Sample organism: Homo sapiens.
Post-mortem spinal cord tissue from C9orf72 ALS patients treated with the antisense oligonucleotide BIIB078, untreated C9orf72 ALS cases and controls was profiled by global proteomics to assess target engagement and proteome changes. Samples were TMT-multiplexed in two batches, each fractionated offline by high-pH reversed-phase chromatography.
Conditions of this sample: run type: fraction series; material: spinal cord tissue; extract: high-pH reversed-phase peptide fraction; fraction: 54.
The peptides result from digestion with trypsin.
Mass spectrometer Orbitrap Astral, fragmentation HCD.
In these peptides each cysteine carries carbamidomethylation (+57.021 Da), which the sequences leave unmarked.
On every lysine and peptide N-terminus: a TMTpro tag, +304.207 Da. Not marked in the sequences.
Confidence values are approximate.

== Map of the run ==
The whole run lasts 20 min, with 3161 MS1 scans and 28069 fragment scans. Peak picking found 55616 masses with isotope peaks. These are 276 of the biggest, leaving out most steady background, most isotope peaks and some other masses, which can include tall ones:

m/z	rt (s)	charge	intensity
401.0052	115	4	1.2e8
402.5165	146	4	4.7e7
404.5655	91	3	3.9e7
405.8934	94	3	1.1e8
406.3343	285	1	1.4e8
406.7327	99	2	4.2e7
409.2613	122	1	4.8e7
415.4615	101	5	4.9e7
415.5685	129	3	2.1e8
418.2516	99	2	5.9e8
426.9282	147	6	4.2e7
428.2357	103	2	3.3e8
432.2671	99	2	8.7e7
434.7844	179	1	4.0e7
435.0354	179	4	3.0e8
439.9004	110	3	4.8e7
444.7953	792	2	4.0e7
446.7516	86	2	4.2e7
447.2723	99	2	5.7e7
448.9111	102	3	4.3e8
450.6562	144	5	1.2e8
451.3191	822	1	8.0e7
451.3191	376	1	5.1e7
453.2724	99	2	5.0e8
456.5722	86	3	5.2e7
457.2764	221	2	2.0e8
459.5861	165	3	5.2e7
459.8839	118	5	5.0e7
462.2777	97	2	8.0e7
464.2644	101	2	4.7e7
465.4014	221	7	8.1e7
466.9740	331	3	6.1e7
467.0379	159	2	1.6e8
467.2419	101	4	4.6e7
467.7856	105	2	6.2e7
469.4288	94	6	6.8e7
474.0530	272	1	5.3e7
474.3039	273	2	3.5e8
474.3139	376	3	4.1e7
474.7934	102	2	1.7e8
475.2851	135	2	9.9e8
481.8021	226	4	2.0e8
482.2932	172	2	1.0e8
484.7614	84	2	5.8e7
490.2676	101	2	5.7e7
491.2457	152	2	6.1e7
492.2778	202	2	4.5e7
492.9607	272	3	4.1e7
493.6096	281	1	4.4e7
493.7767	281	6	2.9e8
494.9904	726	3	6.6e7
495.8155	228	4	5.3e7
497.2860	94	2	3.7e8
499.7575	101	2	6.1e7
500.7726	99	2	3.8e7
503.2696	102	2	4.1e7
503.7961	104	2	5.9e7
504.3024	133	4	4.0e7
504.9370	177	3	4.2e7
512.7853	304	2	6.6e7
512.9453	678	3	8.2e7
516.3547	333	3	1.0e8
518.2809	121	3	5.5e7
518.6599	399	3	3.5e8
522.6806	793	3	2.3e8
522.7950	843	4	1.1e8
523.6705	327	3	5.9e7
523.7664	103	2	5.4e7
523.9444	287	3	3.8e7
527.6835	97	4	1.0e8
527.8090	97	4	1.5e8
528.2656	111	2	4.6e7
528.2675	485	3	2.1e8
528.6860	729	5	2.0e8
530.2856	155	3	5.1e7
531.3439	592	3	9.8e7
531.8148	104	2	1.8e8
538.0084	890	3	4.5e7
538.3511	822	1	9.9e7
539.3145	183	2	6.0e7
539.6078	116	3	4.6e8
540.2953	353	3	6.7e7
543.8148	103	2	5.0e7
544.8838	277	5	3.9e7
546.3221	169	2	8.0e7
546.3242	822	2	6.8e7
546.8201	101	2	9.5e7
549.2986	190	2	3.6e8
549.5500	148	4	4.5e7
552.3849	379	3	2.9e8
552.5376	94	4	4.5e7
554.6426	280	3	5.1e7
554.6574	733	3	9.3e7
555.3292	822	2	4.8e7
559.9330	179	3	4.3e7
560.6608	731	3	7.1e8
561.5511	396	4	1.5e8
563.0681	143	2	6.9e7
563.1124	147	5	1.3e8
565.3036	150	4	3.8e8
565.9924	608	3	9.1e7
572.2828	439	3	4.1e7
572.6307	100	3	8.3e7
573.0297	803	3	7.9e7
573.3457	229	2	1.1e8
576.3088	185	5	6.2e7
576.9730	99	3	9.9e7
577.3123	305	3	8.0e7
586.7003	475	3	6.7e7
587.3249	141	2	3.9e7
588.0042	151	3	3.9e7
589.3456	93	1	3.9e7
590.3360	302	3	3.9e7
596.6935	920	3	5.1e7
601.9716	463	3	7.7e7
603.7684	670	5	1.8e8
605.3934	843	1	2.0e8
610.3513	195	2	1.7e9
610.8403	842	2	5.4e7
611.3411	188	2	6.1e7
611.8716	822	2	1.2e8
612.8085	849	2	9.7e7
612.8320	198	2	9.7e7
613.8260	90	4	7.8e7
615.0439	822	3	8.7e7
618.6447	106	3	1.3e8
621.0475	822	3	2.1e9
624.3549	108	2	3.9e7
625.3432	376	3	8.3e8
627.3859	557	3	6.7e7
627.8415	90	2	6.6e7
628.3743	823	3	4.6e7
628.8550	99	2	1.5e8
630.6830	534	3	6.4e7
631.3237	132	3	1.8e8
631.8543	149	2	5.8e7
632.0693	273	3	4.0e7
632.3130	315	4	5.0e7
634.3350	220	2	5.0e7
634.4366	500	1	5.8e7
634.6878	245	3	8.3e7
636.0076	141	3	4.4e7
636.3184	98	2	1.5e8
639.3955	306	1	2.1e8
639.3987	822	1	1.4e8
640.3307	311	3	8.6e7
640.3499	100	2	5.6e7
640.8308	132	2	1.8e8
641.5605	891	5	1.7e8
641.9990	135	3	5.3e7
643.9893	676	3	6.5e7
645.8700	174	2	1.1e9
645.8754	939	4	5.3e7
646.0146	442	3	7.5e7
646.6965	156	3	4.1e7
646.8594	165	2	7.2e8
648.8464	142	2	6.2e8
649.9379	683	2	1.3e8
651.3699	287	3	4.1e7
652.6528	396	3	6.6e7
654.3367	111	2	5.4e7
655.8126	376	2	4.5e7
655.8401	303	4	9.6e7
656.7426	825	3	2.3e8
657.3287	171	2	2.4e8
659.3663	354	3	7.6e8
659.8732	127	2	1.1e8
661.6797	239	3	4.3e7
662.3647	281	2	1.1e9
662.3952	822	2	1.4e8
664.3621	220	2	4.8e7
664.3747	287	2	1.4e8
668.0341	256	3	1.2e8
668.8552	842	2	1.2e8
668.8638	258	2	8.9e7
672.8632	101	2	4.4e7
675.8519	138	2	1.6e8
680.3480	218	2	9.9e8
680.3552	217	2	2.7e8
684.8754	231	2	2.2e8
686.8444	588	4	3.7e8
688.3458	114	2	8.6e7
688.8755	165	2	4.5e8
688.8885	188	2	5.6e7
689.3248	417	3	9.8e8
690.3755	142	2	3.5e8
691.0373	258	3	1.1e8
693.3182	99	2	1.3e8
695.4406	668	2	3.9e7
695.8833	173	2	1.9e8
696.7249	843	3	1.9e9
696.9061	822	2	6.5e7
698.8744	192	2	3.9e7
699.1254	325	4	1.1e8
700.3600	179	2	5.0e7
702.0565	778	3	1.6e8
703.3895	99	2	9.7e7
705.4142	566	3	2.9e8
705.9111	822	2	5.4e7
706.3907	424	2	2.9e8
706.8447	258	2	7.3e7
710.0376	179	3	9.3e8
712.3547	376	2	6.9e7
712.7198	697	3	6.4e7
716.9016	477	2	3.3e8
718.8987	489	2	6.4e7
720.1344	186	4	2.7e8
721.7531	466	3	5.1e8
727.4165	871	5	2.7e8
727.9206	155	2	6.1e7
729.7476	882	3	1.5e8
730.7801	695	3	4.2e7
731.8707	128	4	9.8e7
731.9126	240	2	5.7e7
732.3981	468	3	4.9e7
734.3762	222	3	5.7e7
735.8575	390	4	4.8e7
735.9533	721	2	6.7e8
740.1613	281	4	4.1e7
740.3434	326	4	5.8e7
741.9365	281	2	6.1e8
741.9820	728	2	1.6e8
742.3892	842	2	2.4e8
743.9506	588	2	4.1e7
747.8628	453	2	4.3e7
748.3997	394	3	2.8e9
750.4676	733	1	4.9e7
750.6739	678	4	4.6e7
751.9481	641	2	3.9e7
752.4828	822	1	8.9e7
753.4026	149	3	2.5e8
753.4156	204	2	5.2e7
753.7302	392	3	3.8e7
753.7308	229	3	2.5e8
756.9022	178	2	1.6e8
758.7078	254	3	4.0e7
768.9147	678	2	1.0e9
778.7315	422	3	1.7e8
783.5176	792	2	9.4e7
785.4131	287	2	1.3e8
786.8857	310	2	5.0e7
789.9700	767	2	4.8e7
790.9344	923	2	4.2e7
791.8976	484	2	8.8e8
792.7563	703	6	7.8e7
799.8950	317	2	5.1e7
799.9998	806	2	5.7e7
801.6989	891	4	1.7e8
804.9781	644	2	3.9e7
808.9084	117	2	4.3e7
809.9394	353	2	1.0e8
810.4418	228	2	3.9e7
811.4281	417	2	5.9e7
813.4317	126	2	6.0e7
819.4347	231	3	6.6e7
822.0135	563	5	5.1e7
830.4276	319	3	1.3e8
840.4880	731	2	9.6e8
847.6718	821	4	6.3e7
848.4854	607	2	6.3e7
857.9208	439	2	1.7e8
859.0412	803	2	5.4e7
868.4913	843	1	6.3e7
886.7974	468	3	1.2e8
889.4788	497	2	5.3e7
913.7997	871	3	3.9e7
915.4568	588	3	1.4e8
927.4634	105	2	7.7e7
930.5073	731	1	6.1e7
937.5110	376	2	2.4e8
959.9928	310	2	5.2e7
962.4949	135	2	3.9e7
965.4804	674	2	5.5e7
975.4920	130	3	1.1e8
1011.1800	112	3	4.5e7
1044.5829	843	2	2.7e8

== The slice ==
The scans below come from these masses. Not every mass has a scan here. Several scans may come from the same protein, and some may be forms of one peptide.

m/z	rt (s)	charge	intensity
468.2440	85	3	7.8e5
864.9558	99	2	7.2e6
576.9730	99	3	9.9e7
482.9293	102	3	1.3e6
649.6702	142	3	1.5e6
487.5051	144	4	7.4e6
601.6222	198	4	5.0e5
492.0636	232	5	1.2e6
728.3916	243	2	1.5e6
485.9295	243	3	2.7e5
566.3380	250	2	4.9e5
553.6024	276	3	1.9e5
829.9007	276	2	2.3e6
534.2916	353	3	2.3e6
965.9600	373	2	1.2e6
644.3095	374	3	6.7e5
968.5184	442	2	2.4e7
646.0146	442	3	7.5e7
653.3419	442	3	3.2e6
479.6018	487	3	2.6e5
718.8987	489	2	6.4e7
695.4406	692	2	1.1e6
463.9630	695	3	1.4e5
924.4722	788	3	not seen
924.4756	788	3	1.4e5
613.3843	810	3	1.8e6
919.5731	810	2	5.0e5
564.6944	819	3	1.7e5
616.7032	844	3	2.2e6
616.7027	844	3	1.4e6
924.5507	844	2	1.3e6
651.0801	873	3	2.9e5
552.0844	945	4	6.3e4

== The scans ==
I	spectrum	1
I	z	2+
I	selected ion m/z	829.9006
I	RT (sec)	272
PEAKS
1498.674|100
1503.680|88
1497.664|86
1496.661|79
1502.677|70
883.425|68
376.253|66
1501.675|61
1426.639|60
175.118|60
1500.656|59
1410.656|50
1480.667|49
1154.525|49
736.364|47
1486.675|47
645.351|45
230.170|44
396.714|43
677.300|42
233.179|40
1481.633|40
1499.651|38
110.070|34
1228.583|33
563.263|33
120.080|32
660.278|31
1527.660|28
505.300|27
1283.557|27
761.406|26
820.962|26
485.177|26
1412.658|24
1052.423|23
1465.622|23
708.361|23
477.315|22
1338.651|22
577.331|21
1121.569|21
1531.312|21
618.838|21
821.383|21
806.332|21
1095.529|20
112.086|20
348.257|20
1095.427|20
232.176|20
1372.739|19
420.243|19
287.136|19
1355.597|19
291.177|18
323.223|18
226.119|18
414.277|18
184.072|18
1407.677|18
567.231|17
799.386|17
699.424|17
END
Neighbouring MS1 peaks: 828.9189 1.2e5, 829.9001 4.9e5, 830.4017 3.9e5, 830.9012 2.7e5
Top candidate: AEACFVNCVER
Probability: 0.99
Annotated peaks: 175.118 [y1], 563.263 [y4], 677.300 [y5], 1154.525 [y9], 1283.557 [y10], 376.253 [b1], 505.300 [b2], 736.364 [b4], 883.425 [b5], 287.136 [y2-NH3], 660.278 [y5-NH3], 348.257 [a1], 821.383 [precursor-NH3++], 112.086 [imm(R-NH3)], 120.080 [imm(F)]

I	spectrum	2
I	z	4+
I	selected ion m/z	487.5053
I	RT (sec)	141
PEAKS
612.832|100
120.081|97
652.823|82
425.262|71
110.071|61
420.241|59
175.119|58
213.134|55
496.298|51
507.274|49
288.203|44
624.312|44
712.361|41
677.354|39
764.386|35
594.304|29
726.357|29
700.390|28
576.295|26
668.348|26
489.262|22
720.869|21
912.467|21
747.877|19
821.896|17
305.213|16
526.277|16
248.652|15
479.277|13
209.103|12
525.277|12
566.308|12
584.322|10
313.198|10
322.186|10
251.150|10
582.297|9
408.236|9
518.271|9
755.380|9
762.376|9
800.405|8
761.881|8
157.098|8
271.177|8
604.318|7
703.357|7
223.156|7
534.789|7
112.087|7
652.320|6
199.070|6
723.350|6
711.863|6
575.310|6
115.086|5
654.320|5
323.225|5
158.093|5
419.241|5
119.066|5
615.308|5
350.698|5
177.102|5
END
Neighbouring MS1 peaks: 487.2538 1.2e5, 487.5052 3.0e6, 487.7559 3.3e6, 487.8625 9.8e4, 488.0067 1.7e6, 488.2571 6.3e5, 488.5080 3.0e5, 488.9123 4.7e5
Top candidate: DSSEGVRPDGFAHIR
Probability: 0.99
Annotated peaks: 175.119 [y1], 288.203 [y2], 425.262 [y3], 213.134 [y3++], 496.298 [y4], 248.652 [y4++], 322.186 [y5++], 700.390 [y6], 350.698 [y6++], 912.467 [y8], 534.789 [y9++], 584.322 [y10++], 612.832 [y11++], 677.354 [y12++], 720.869 [y13++], 764.386 [y14++], 420.241 [b1], 507.274 [b2], 594.304 [b3], 723.350 [b4], 518.271 [b7++], 624.312 [b9++], 652.823 [b10++], 726.357 [b11++], 761.881 [b12++], 158.093 [y1-NH3], 271.177 [y2-NH3], 408.236 [y3-NH3], 526.277 [y9-NH3++], 604.318 [y11-NH3++], 668.348 [y12-H2O++], 711.863 [y13-H2O++], 712.361 [y13-NH3++], 755.380 [y14-H2O++], 489.262 [b2-H2O], 576.295 [b3-H2O], 615.308 [b9-H2O++], 821.896 [b13-NH3++], 479.277 [a2], 566.308 [a3], 157.098 [GV internal], 209.103 [AH internal], 223.156 [HI-CO internal], 251.150 [HI internal], 313.198 [GVR internal], 110.071 [imm(H)], 112.087 [imm(R-NH3)], 120.081 [imm(F)], 305.213 [intact tag], 762.376 [b12++ isotope]

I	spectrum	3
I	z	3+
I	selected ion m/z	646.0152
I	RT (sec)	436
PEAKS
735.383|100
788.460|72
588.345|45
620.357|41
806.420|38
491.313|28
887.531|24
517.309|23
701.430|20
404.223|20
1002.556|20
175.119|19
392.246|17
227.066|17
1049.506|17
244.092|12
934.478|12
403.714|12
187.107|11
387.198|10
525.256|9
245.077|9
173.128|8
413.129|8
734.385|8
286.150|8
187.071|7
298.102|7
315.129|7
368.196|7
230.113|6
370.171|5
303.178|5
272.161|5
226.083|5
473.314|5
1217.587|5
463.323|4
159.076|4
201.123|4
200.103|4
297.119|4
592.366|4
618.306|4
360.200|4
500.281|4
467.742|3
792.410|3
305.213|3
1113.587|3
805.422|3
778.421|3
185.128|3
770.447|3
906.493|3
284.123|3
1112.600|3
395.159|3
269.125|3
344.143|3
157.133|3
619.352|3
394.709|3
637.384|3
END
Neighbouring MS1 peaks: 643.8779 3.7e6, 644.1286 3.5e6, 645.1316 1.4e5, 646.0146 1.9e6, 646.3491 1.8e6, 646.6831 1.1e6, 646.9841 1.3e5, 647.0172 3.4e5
Top candidate: SVEDAQDVSLALTQR
Probability: 0.99
Annotated peaks: 175.119 [y1], 303.178 [y2], 404.223 [y3], 517.309 [y4], 588.345 [y5], 701.430 [y6], 788.460 [y7], 887.531 [y8], 1002.556 [y9], 392.246 [b1], 491.313 [b2], 620.357 [b3], 735.383 [b4], 806.420 [b5], 934.478 [b6], 1049.506 [b7], 286.150 [y2-NH3], 387.198 [y3-NH3], 500.281 [y4-NH3], 770.447 [y7-H2O], 1112.600 [y10-H2O], 1113.587 [y10-NH3], 1217.587 [b9-H2O], 463.323 [a2], 592.366 [a3], 778.421 [a5], 157.133 [LA-CO internal], 159.076 [DA-CO internal], 173.128 [SL-CO internal], 185.128 [LA internal], 187.071 [DA internal], 187.107 [VS internal], 200.103 [AQ internal], 201.123 [SL internal], 227.066 [ED-H2O internal], 230.113 [TQ internal], 244.092 [QD internal], 245.077 [ED internal], 272.161 [SLA internal], 315.129 [DAQ internal], 344.143 [VED internal], 305.213 [intact tag]

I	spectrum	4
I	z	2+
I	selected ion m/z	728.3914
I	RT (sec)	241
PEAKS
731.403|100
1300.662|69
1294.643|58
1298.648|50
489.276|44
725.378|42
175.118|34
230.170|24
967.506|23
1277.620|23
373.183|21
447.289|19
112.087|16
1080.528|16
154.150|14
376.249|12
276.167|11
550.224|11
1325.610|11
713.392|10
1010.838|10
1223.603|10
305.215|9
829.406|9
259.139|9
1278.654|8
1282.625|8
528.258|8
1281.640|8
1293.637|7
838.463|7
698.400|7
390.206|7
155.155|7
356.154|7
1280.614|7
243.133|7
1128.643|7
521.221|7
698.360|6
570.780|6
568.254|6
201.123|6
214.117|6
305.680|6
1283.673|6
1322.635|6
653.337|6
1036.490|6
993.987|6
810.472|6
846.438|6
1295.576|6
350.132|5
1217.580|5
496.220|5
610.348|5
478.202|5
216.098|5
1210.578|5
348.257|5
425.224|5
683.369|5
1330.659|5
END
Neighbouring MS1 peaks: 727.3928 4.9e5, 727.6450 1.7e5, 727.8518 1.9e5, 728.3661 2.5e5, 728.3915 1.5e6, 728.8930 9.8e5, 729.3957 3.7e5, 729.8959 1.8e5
Top candidate: AAYDIEVNTR
Probability: 0.99
Annotated peaks: 175.118 [y1], 276.167 [y2], 390.206 [y3], 489.276 [y4], 731.403 [y6], 846.438 [y7], 1080.528 [y9], 376.249 [b1], 447.289 [b2], 610.348 [b3], 725.378 [b4], 838.463 [b5], 967.506 [b6], 1281.640 [b9], 259.139 [y2-NH3], 373.183 [y3-NH3], 713.392 [y6-H2O], 829.406 [y7-NH3], 348.257 [a1], 810.472 [a5], 214.117 [VN internal], 216.098 [NT internal], 243.133 [IE internal], 350.132 [AYD internal], 521.221 [YDIE internal], 112.087 [imm(R-NH3)], 305.215 [intact tag]

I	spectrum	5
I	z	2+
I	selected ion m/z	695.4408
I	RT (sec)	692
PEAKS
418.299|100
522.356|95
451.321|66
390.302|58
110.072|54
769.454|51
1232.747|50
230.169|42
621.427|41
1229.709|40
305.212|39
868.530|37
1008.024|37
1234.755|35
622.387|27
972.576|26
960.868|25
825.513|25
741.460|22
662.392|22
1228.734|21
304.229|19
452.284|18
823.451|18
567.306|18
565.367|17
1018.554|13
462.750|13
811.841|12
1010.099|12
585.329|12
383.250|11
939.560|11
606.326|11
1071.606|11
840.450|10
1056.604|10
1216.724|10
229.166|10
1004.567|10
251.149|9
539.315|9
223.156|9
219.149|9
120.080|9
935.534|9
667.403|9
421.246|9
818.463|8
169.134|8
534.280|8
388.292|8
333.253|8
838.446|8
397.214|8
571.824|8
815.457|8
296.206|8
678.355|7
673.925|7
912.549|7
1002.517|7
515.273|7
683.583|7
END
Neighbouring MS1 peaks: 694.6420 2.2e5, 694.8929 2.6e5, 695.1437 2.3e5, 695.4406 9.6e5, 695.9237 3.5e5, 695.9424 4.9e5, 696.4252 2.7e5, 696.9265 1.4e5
Top candidate: IFGFVAK
Probability: 0.99
Annotated peaks: 451.321 [y1], 522.356 [y2], 621.427 [y3], 825.513 [y5], 972.576 [y6], 418.299 [b1], 565.367 [b2], 622.387 [b3], 769.454 [b4], 868.530 [b5], 939.560 [b6], 390.302 [a1], 741.460 [a4], 120.080 [imm(F)], 305.212 [intact tag]

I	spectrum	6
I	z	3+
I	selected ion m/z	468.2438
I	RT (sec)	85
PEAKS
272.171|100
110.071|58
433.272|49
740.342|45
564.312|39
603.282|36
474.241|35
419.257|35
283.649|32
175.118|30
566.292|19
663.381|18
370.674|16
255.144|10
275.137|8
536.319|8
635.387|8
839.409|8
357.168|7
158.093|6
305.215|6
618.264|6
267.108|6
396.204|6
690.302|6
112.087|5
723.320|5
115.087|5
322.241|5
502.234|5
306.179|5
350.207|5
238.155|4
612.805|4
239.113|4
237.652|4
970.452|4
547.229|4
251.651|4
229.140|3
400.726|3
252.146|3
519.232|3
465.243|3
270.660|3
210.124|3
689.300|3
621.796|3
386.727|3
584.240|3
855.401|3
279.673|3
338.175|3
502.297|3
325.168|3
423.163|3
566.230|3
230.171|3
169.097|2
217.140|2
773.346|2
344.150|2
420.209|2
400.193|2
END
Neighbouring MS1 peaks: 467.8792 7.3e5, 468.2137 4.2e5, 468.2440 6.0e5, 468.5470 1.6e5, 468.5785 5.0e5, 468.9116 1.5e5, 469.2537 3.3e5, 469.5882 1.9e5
Top candidate: QMVHEGNQR
Probability: 0.99
Annotated peaks: 175.118 [y1], 474.241 [y4], 603.282 [y5], 740.342 [y6], 370.674 [y6++], 839.409 [y7], 420.209 [y7++], 970.452 [y8], 433.272 [b1], 564.312 [b2], 663.381 [b3], 400.726 [b4++], 465.243 [b5++], 158.093 [y1-NH3], 400.193 [y3-NH3], 723.320 [y6-NH3], 536.319 [a2], 635.387 [a3], 239.113 [HE-CO internal], 267.108 [HE internal], 110.071 [imm(H)], 112.087 [imm(R-NH3)], 305.215 [intact tag]

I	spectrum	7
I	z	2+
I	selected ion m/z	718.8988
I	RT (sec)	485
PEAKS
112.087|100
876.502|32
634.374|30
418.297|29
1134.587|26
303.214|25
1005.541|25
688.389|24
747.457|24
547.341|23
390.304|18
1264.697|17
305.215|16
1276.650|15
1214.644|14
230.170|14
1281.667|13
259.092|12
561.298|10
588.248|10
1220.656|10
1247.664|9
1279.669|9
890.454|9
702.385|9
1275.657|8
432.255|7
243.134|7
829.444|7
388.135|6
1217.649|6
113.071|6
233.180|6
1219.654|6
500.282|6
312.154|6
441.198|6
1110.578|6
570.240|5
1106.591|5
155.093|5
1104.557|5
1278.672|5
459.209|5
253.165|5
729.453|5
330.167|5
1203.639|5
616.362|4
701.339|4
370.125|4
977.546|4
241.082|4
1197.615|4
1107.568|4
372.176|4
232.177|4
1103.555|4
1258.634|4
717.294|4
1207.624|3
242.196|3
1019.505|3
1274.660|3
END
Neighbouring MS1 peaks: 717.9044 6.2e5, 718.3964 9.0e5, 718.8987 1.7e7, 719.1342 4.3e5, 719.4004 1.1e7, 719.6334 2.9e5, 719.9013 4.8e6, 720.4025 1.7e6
Top candidate: LESTLDGLER
Probability: 0.90
Annotated peaks: 702.385 [y6], 890.454 [y8], 1019.505 [y9], 418.297 [b1], 547.341 [b2], 634.374 [b3], 616.362 [b3-H2O], 390.304 [a1], 112.087 [imm(R-NH3)], 305.215 [intact tag]

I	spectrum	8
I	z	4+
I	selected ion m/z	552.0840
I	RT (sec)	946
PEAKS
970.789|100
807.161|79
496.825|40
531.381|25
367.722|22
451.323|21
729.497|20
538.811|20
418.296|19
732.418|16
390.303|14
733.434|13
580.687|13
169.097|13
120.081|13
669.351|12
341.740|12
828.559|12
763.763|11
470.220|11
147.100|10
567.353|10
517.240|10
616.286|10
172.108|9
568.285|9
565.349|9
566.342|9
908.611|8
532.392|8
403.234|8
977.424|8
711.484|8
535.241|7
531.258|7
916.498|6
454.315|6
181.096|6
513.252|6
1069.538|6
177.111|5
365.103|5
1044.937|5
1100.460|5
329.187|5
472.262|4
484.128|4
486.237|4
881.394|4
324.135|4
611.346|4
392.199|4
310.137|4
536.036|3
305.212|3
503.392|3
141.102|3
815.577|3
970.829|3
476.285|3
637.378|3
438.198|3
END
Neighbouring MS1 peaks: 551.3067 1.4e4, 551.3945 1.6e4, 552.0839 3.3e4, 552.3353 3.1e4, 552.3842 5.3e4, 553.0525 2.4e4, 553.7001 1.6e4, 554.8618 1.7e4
Top candidate: LIPTLVSIMQAPADK
Probability: 0.99
Annotated peaks: 451.323 [y1], 566.342 [y2], 637.378 [y3], 367.722 [y4++], 403.234 [y5++], 418.296 [b1], 531.381 [b2], 729.497 [b4], 916.498 [y6-NH3], 711.484 [b4-H2O], 390.303 [a1], 503.392 [a2], 305.212 [intact tag]

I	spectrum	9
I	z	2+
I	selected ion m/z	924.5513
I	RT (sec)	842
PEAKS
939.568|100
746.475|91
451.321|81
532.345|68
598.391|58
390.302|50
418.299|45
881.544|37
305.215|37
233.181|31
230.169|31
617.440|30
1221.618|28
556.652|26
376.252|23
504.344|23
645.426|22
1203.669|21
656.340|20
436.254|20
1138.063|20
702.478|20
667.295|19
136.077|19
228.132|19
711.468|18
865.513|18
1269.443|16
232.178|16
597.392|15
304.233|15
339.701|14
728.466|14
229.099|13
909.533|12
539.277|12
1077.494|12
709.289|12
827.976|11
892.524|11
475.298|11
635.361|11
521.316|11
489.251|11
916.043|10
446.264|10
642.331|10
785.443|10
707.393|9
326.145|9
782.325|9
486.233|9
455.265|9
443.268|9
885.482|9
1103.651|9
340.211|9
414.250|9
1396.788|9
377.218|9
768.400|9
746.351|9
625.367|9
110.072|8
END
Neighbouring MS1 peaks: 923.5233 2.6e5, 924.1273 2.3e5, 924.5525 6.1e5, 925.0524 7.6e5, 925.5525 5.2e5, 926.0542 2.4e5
Top candidate: LNITYPMLFK
Probability: 0.99
Annotated peaks: 451.321 [y1], 598.391 [y2], 711.468 [y3], 939.568 [y5], 1203.669 [y7], 418.299 [b1], 532.345 [b2], 645.426 [b3], 746.475 [b4], 909.533 [b5], 707.393 [y9-NH3++], 728.466 [b4-H2O], 390.302 [a1], 504.344 [a2], 617.440 [a3], 881.544 [a5], 916.043 [precursor-NH3++], 228.132 [NI internal], 489.251 [PMLF internal], 136.077 [imm(Y)], 305.215 [intact tag]

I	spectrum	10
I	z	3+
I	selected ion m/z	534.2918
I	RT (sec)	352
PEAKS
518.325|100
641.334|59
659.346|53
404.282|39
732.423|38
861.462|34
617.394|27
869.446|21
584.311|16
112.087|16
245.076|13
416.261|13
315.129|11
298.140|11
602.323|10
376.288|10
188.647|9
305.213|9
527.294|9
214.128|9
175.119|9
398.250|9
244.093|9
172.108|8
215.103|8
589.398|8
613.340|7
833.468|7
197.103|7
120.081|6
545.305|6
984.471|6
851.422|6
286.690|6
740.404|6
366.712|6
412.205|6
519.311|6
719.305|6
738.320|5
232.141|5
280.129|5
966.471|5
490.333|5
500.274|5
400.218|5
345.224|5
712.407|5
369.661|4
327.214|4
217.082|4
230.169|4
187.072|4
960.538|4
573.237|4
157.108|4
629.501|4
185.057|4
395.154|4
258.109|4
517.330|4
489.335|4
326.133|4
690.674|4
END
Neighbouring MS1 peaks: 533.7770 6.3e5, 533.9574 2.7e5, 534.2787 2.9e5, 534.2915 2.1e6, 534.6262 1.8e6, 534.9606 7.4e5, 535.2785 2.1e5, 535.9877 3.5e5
Top candidate: VNVDEVGGE[Dehydrated]ALGR
Probability: 0.65
Also possible: anything else - 0.35
Annotated peaks: 175.119 [y1], 232.141 [y2], 345.224 [y3], 416.261 [y4], 527.294 [y5], 584.311 [y6], 641.334 [y7], 740.404 [y8], 869.446 [y9], 984.471 [y10], 404.282 [b1], 518.325 [b2], 617.394 [b3], 732.423 [b4], 861.462 [b5], 960.538 [b6], 157.108 [y1-H2O], 214.128 [y2-H2O], 327.214 [y3-H2O], 398.250 [y4-H2O], 966.471 [y10-H2O], 376.288 [a1], 490.333 [a2], 589.398 [a3], 833.468 [a5], 215.103 [VD internal], 217.082 [DE-CO internal], 245.076 [DE internal], 112.087 [imm(R-NH3)], 305.213 [intact tag]

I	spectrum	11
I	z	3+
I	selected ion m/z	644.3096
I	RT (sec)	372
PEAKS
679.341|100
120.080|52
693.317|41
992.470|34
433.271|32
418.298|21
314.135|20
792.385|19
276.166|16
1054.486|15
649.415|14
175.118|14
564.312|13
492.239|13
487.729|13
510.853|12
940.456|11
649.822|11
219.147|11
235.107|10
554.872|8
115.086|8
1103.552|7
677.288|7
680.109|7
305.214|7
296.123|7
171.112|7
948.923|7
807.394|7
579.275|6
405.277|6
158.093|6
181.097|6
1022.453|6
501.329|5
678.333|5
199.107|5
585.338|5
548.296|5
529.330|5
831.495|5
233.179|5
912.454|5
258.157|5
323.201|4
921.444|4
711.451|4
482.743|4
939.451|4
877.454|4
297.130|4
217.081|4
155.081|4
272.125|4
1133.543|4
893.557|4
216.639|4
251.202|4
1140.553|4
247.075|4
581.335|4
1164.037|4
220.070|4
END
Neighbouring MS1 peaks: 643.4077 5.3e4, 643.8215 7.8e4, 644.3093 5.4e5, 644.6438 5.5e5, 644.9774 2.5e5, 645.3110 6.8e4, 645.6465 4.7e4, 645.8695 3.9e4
Top candidate: QMDPTDFVNSSETR
Probability: 0.99
Annotated peaks: 175.118 [y1], 276.166 [y2], 492.239 [y4], 579.275 [y5], 693.317 [y6], 792.385 [y7], 939.451 [y8], 1054.486 [y9], 433.271 [b1], 564.312 [b2], 679.341 [b3], 877.454 [b5], 992.470 [b6], 158.093 [y1-NH3], 258.157 [y2-H2O], 921.444 [y8-H2O], 405.277 [a1], 171.112 [PT-CO internal], 181.097 [PT-H2O internal], 199.107 [PT internal], 217.081 [TD internal], 247.075 [MD internal], 296.123 [DPT-H2O internal], 314.135 [DPT internal], 120.080 [imm(F)], 305.214 [intact tag]

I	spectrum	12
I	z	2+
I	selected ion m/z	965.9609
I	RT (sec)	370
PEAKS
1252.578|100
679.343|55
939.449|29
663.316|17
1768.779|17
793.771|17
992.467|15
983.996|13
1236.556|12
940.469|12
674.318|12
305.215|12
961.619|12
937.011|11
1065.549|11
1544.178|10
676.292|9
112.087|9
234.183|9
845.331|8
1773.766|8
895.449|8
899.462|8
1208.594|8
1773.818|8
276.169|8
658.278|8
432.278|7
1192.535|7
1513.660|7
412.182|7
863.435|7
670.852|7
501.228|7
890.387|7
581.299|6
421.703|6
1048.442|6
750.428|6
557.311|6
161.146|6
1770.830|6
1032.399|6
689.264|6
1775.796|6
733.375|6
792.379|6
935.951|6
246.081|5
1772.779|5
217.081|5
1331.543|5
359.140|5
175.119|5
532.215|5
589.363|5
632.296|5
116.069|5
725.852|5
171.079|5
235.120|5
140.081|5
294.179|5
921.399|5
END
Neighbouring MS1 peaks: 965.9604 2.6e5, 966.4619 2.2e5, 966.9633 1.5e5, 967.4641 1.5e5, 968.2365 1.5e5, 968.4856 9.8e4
Same neutral mass as scan 11, in a different charge state and at about the same time. The peaks in common include that scan's b3, b6, y1, y2, y7 and y8.
Top candidate: QMDPTDFVNSSETR
Probability: 0.90
Annotated peaks: 175.119 [y1], 276.169 [y2], 792.379 [y7], 939.449 [y8], 1252.578 [y11], 679.343 [b3], 992.467 [b6], 676.292 [y6-NH3], 674.318 [PTDFVN internal], 112.087 [imm(R-NH3)], 305.215 [intact tag]

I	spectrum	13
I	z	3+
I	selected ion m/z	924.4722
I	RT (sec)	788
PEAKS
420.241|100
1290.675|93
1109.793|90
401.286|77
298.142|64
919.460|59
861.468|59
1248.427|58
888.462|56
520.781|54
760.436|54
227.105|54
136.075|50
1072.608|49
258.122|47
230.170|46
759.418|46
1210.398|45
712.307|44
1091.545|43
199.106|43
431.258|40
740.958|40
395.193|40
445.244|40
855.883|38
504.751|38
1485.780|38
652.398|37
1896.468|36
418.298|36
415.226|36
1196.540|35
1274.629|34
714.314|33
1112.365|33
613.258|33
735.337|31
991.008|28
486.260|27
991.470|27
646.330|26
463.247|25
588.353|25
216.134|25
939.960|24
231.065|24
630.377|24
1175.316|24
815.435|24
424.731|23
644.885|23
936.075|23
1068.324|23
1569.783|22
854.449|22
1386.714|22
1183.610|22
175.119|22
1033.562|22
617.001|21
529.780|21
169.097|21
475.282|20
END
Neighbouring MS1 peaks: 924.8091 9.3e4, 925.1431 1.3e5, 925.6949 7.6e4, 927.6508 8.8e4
Top candidate: DPLEETPEAPVPTNMSTAADLLR
Probability: 0.90
Annotated peaks: 175.119 [y1], 401.286 [y3], 1091.545 [y10], 1485.780 [y14], 420.241 [b1], 630.377 [b3], 759.418 [b4], 888.462 [b5], 415.226 [y8-NH3++]

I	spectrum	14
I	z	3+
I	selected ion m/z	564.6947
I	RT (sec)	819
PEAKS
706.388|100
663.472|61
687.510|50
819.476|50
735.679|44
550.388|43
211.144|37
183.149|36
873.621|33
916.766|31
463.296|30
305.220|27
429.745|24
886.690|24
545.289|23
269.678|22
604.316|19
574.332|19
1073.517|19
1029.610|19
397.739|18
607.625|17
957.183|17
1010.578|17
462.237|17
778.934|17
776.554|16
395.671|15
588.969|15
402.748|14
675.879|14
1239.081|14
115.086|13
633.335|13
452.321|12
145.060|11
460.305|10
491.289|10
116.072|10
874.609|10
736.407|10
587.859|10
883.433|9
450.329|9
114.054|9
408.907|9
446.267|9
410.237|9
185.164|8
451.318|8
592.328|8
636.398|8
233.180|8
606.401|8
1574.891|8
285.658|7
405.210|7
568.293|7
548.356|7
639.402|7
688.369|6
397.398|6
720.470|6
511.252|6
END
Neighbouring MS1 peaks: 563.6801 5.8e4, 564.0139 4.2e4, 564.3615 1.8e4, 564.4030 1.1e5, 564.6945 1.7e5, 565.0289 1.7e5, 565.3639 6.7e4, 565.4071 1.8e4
Top candidate: WTNIPLLVK
Probability: 0.99
Annotated peaks: 451.318 [y1], 550.388 [y2], 663.472 [y3], 776.554 [y4], 873.621 [y5], 491.289 [b1], 706.388 [b3], 819.476 [b4], 1029.610 [b6], 574.332 [b2-H2O], 688.369 [b3-H2O], 463.296 [a1]

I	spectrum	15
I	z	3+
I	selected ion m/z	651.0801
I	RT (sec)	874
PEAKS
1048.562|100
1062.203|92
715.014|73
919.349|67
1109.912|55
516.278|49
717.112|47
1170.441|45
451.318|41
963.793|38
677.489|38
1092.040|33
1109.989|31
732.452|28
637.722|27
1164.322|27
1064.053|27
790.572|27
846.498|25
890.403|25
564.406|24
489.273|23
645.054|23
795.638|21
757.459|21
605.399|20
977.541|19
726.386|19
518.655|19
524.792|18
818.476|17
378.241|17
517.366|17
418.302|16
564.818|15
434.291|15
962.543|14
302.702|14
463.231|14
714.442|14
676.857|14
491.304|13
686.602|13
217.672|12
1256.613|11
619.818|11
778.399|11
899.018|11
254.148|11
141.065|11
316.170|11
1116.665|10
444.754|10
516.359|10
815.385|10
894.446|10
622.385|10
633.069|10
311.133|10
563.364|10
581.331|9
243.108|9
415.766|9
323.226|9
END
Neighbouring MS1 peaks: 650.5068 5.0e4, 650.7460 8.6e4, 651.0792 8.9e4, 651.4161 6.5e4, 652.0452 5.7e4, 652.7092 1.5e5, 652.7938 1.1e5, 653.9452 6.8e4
Top candidate: LVSQNMALILLK
Probability: 0.99
Annotated peaks: 451.318 [y1], 564.406 [y2], 677.489 [y3], 790.572 [y4], 418.302 [b1], 517.366 [b2], 732.452 [b4], 846.498 [b5], 977.541 [b6], 1048.562 [b7], 434.291 [y1-NH3], 714.442 [b4-H2O], 316.170 [MAL internal]

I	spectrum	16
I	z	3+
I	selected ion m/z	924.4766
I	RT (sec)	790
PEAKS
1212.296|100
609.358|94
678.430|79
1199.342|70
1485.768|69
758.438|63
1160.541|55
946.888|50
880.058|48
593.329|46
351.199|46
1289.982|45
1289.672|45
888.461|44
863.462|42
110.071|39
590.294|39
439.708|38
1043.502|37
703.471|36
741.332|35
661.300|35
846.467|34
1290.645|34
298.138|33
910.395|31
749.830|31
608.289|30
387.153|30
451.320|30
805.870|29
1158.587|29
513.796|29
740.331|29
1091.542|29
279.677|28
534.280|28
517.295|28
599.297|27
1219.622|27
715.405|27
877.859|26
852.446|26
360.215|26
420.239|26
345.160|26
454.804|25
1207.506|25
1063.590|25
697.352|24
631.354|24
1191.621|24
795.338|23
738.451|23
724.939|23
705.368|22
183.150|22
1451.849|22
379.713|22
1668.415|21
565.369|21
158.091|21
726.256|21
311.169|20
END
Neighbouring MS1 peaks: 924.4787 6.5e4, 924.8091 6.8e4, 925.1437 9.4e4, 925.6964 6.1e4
The same precursor as scan 13 and at about the same time. The peaks in common include scan 13's b1, b5, y10 and y14.
Top candidate: DPLEETPEAPVPTNMSTAADLLR
Probability: 0.90
Annotated peaks: 846.467 [y8], 1091.542 [y10], 1289.672 [y12], 1485.768 [y14], 420.239 [b1], 517.295 [b2], 888.461 [b5], 158.091 [y1-NH3]

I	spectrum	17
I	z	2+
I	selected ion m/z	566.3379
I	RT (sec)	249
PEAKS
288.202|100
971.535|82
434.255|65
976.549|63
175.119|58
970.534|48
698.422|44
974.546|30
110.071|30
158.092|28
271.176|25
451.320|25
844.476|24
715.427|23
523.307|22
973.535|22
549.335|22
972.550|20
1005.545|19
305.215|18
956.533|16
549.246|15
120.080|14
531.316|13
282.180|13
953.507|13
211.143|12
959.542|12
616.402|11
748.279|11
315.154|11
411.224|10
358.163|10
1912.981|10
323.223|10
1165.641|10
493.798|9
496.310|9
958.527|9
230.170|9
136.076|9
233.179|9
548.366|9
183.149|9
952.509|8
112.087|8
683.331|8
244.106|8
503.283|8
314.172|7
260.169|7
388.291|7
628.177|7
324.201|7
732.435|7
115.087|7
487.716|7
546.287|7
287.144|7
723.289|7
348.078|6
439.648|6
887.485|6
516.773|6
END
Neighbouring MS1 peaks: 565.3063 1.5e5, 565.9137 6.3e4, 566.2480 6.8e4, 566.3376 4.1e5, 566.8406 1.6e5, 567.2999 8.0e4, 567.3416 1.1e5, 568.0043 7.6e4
Top candidate: EPLAEIR
Probability: 0.90
Annotated peaks: 175.119 [y1], 288.202 [y2], 698.422 [y6], 434.255 [b1], 531.316 [b2], 715.427 [b4], 844.476 [b5], 158.092 [y1-NH3], 271.176 [y2-NH3], 616.402 [a3], 282.180 [PLA internal], 314.172 [LAE internal], 411.224 [PLAE internal], 112.087 [imm(R-NH3)], 305.215 [intact tag]

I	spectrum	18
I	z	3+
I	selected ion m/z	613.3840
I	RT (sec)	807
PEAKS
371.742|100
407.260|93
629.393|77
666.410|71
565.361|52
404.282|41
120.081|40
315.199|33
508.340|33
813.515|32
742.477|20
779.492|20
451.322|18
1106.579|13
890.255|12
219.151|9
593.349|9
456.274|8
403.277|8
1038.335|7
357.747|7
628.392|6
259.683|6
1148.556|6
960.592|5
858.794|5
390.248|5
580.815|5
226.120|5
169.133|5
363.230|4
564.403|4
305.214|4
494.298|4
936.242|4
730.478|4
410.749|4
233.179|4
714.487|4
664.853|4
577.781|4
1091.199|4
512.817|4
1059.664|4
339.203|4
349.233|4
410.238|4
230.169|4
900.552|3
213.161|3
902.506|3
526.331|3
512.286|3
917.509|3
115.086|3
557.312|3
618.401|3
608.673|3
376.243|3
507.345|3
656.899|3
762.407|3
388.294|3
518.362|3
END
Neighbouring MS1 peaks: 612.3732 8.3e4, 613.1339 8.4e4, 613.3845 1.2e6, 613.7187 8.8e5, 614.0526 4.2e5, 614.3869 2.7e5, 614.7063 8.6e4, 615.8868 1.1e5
Top candidate: VPQIAFVITGGK
Probability: 0.99
Annotated peaks: 451.322 [y1], 508.340 [y2], 565.361 [y3], 666.410 [y4], 779.492 [y5], 390.248 [y5++], 404.282 [b1], 629.393 [b3], 742.477 [b4], 813.515 [b5], 960.592 [b6], 1059.664 [b7], 714.487 [a4], 213.161 [VI internal], 226.120 [PQ internal], 339.203 [PQI internal], 410.238 [PQIA internal], 557.312 [PQIAF internal], 120.081 [imm(F)], 305.214 [intact tag]

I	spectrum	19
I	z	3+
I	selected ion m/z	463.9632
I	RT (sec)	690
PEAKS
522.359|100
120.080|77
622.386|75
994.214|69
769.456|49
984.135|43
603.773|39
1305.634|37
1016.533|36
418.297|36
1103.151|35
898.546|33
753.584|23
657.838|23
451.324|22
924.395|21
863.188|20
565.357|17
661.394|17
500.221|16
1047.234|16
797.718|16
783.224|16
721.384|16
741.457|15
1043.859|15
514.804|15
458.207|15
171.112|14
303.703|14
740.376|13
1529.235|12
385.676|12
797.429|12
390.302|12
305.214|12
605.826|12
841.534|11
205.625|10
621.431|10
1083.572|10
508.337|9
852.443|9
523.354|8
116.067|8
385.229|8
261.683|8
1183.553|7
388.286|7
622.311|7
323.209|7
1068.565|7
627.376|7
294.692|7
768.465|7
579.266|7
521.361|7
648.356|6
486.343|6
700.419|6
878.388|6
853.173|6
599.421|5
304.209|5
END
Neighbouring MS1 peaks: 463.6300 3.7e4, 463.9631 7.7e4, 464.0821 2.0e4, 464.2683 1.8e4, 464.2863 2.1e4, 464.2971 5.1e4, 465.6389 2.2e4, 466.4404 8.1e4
The same neutral mass as scan 5, in a different charge state and at about the same time. Recurring here: that scan's b1, b2, b3, b4, y1, y2 and y3.
Top candidate: IFGFVAK
Probability: 0.99
Annotated peaks: 451.324 [y1], 522.359 [y2], 261.683 [y2++], 621.431 [y3], 418.297 [b1], 565.357 [b2], 622.386 [b3], 769.456 [b4], 390.302 [a1], 741.457 [a4], 120.080 [imm(F)], 305.214 [intact tag]

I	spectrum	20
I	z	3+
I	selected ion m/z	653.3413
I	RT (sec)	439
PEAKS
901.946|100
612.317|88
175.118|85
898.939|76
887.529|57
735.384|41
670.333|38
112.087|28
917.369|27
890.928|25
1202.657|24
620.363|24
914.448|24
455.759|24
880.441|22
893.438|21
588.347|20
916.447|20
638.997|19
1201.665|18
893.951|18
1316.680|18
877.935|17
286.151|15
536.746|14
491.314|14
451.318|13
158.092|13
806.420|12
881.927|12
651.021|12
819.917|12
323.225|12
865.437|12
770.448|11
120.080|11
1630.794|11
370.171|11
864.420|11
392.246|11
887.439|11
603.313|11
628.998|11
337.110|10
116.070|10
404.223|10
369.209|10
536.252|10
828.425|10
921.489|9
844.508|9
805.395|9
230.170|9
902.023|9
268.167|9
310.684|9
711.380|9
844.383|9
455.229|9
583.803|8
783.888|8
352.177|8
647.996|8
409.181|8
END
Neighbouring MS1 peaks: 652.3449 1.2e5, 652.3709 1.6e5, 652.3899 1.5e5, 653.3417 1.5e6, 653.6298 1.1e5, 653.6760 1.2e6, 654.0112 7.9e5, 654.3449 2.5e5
Compared with scan 3, this peptide measures about 21.98 Da heavier. Shared peaks include scan 3's b1, b2, b4, b5, y1, y3, y5 and y8.
Top candidate: SVEDAQDVSLALTQR, carrying a sodium ion in place of a proton (+21.982 Da) at an undetermined site
Probability: 0.90
Annotated peaks: 175.118 [y1], 404.223 [y3], 588.347 [y5], 887.529 [y8], 612.317 [y11++], 783.888 [y14++], 392.246 [b1], 491.314 [b2], 735.384 [b4], 806.420 [b5], 158.092 [y1-NH3], 286.151 [y2-NH3], 770.448 [y7-H2O], 603.313 [y11-H2O++], 337.110 [AQD[Cation:Na] internal], 112.087 [imm(R-NH3)]

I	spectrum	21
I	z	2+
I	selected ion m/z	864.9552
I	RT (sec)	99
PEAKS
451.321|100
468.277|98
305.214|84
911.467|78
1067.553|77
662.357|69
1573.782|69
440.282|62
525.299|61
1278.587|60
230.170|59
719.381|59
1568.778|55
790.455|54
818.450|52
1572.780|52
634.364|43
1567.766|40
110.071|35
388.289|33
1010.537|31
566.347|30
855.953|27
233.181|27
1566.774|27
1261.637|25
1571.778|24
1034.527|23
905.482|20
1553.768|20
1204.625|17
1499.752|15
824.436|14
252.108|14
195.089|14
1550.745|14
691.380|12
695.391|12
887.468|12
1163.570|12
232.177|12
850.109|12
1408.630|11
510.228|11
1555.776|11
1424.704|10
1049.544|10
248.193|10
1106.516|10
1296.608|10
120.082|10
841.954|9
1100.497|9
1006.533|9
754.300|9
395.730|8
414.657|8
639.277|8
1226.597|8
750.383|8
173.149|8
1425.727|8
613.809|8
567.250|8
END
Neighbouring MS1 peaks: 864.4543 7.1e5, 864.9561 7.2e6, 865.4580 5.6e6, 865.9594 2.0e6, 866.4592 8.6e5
Top candidate: YGHGVSEEDK
Probability: 0.99
Annotated peaks: 451.321 [y1], 566.347 [y2], 695.391 [y3], 824.436 [y4], 911.467 [y5], 1010.537 [y6], 1067.553 [y7], 1204.625 [y8], 1261.637 [y9], 468.277 [b1], 525.299 [b2], 662.357 [b3], 719.381 [b4], 818.450 [b5], 905.482 [b6], 1034.527 [b7], 1163.570 [b8], 1278.587 [b9], 1049.544 [y7-H2O], 887.468 [b6-H2O], 440.282 [a1], 634.364 [a3], 790.455 [a5], 1006.533 [a7], 855.953 [precursor-H2O++], 195.089 [GH internal], 252.108 [GHG internal], 110.071 [imm(H)], 305.214 [intact tag]

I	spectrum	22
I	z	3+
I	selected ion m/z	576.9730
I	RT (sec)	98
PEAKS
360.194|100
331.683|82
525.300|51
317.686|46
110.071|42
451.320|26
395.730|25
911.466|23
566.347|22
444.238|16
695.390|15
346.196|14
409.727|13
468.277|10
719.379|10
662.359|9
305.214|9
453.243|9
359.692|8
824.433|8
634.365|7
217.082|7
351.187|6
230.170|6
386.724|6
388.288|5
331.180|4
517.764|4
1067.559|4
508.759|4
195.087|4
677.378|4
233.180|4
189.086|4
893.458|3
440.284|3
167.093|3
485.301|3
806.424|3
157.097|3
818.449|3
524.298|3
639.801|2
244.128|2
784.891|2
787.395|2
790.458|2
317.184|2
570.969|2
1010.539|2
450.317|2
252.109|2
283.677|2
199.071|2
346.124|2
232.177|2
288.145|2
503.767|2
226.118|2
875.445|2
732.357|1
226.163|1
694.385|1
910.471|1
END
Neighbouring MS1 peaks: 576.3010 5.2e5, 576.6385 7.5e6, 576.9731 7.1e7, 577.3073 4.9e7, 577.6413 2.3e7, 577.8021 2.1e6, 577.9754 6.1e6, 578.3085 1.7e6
Same neutral mass as scan 21, at another charge and at about the same time. The peaks in common include scan 21's b5, y1, y2, y3, y4, y5, y6 and y7.
Top candidate: YGHGVSEEDK
Probability: 0.99
Annotated peaks: 451.320 [y1], 226.163 [y1++], 566.347 [y2], 283.677 [y2++], 695.390 [y3], 824.433 [y4], 911.466 [y5], 1010.539 [y6], 1067.559 [y7], 468.277 [b1], 525.300 [b2], 662.359 [b3], 331.683 [b3++], 719.379 [b4], 360.194 [b4++], 818.449 [b5], 409.727 [b5++], 453.243 [b6++], 517.764 [b7++], 639.801 [b9++], 677.378 [y3-H2O], 806.424 [y4-H2O], 893.458 [y5-H2O], 351.187 [b4-H2O++], 444.238 [b6-H2O++], 508.759 [b7-H2O++], 440.284 [a1], 634.365 [a3], 790.458 [a5], 570.969 [precursor-H2O+++], 157.097 [GV internal], 167.093 [GH-CO internal], 189.086 [SE-CO internal], 195.087 [GH internal], 199.071 [SE-H2O internal], 217.082 [SE internal], 226.118 [GVS-H2O internal], 244.128 [GVS internal], 252.109 [GHG internal], 346.124 [SEE internal], 110.071 [imm(H)], 305.214 [intact tag]

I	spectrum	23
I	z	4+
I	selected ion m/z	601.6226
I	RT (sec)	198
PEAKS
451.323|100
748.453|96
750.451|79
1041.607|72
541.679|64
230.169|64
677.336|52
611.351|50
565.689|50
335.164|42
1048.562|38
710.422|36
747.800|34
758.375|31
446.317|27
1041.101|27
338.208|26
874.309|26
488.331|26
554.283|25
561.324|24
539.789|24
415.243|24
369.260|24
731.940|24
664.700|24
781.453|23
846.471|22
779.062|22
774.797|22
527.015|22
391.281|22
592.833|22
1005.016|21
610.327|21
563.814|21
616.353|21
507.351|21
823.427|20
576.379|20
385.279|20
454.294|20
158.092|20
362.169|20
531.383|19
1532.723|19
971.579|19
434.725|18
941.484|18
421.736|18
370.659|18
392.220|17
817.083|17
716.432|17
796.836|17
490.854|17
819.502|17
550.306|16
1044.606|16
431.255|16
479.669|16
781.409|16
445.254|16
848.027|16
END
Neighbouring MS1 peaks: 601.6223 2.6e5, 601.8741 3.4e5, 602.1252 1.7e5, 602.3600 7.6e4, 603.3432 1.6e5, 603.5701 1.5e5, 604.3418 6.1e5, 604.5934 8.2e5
Top candidate: KKPPVCAVCK
Probability: 0.99
Annotated peaks: 451.323 [y1], 611.351 [y2], 710.422 [y3], 781.453 [y4], 941.484 [y5], 369.260 [b1++], 488.331 [b5+++], 541.679 [b6+++]

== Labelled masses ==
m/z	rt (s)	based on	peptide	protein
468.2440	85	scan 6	QMVHEGNQR	SYNE1 (or a close relative)
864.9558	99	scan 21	YGHGVSEEDK	CNTN1
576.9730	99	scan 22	YGHGVSEEDK	CNTN1
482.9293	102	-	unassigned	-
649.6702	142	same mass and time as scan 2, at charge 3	DSSEGVRPDGFAHIR	COL6A3
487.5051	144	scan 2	DSSEGVRPDGFAHIR	COL6A3
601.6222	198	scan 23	KKPPVCAVCK	TNS2
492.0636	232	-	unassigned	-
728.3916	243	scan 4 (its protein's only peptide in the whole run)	AAYDIEVNTR	FLOT1 (rests on one peptide)
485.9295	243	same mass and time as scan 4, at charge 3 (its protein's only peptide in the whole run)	AAYDIEVNTR	FLOT1 (rests on one peptide)
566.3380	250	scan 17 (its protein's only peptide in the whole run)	EPLAEIR	CHST6 (or a close relative) (rests on one peptide)
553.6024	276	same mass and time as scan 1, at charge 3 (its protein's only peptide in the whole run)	AEACFVNCVER	TIMM8A (rests on one peptide)
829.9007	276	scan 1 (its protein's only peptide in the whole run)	AEACFVNCVER	TIMM8A (rests on one peptide)
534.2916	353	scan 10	VNVDEVGGE[Dehydrated]ALGR (uncertain)	HBB (or a close relative), if the peptide is right
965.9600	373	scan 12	QMDPTDFVNSSETR	CLASP1
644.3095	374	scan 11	QMDPTDFVNSSETR	CLASP1
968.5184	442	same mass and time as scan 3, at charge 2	SVEDAQDVSLALTQR	COL6A3
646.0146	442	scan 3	SVEDAQDVSLALTQR	COL6A3
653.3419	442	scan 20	SVEDAQDVSLALTQR plus a sodium ion in place of a proton (+21.982 Da), site not determined	COL6A3
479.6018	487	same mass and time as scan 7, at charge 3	LESTLDGLER	SYNE1
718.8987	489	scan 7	LESTLDGLER	SYNE1
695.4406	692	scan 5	IFGFVAK	TNS2 (or a close relative)
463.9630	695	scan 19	IFGFVAK	TNS2 (or a close relative)
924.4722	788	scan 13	DPLEETPEAPVPTNMSTAADLLR	TNS2
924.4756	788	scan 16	DPLEETPEAPVPTNMSTAADLLR	TNS2
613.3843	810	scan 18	VPQIAFVITGGK	COL6A3
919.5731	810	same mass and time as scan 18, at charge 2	VPQIAFVITGGK	COL6A3
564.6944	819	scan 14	WTNIPLLVK	IPO9
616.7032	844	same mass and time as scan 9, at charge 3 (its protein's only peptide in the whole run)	LNITYPMLFK	UFD1 (rests on one peptide)
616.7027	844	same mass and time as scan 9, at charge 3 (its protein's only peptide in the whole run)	LNITYPMLFK	UFD1 (rests on one peptide)
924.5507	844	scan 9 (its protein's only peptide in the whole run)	LNITYPMLFK	UFD1 (rests on one peptide)
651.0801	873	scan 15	LVSQNMALILLK	ATP8A2
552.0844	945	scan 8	LIPTLVSIMQAPADK	IPO9

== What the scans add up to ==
- Scans 2, 3, 18 and 20: 3 peptides of Collagen alpha-3(VI) chain (COL6A3, P12111). These scans cover residues 1442-1456 and 1743-1769 of its 3177 residues.
- Scans 5, 13, 16, 19 and 23: 3 peptides of Tensin-2 (TNS2, Q63HR2). These scans cover residues 41-50, 1249-1271 and 1365-1371 of its 1409 residues. 1 of the peptides could also come from a close relative.
- Scans 6 and 7: 2 peptides of Nesprin-1 (SYNE1, Q8NF91). These scans cover residues 1317-1326 and 8080-8088 of its 8797 residues. 1 of the peptides could also come from a close relative.
- Scans 8 and 14: 2 peptides of Importin-9 (IPO9, Q96P70). These scans cover residues 647-661 and 908-916 of its 1041 residues.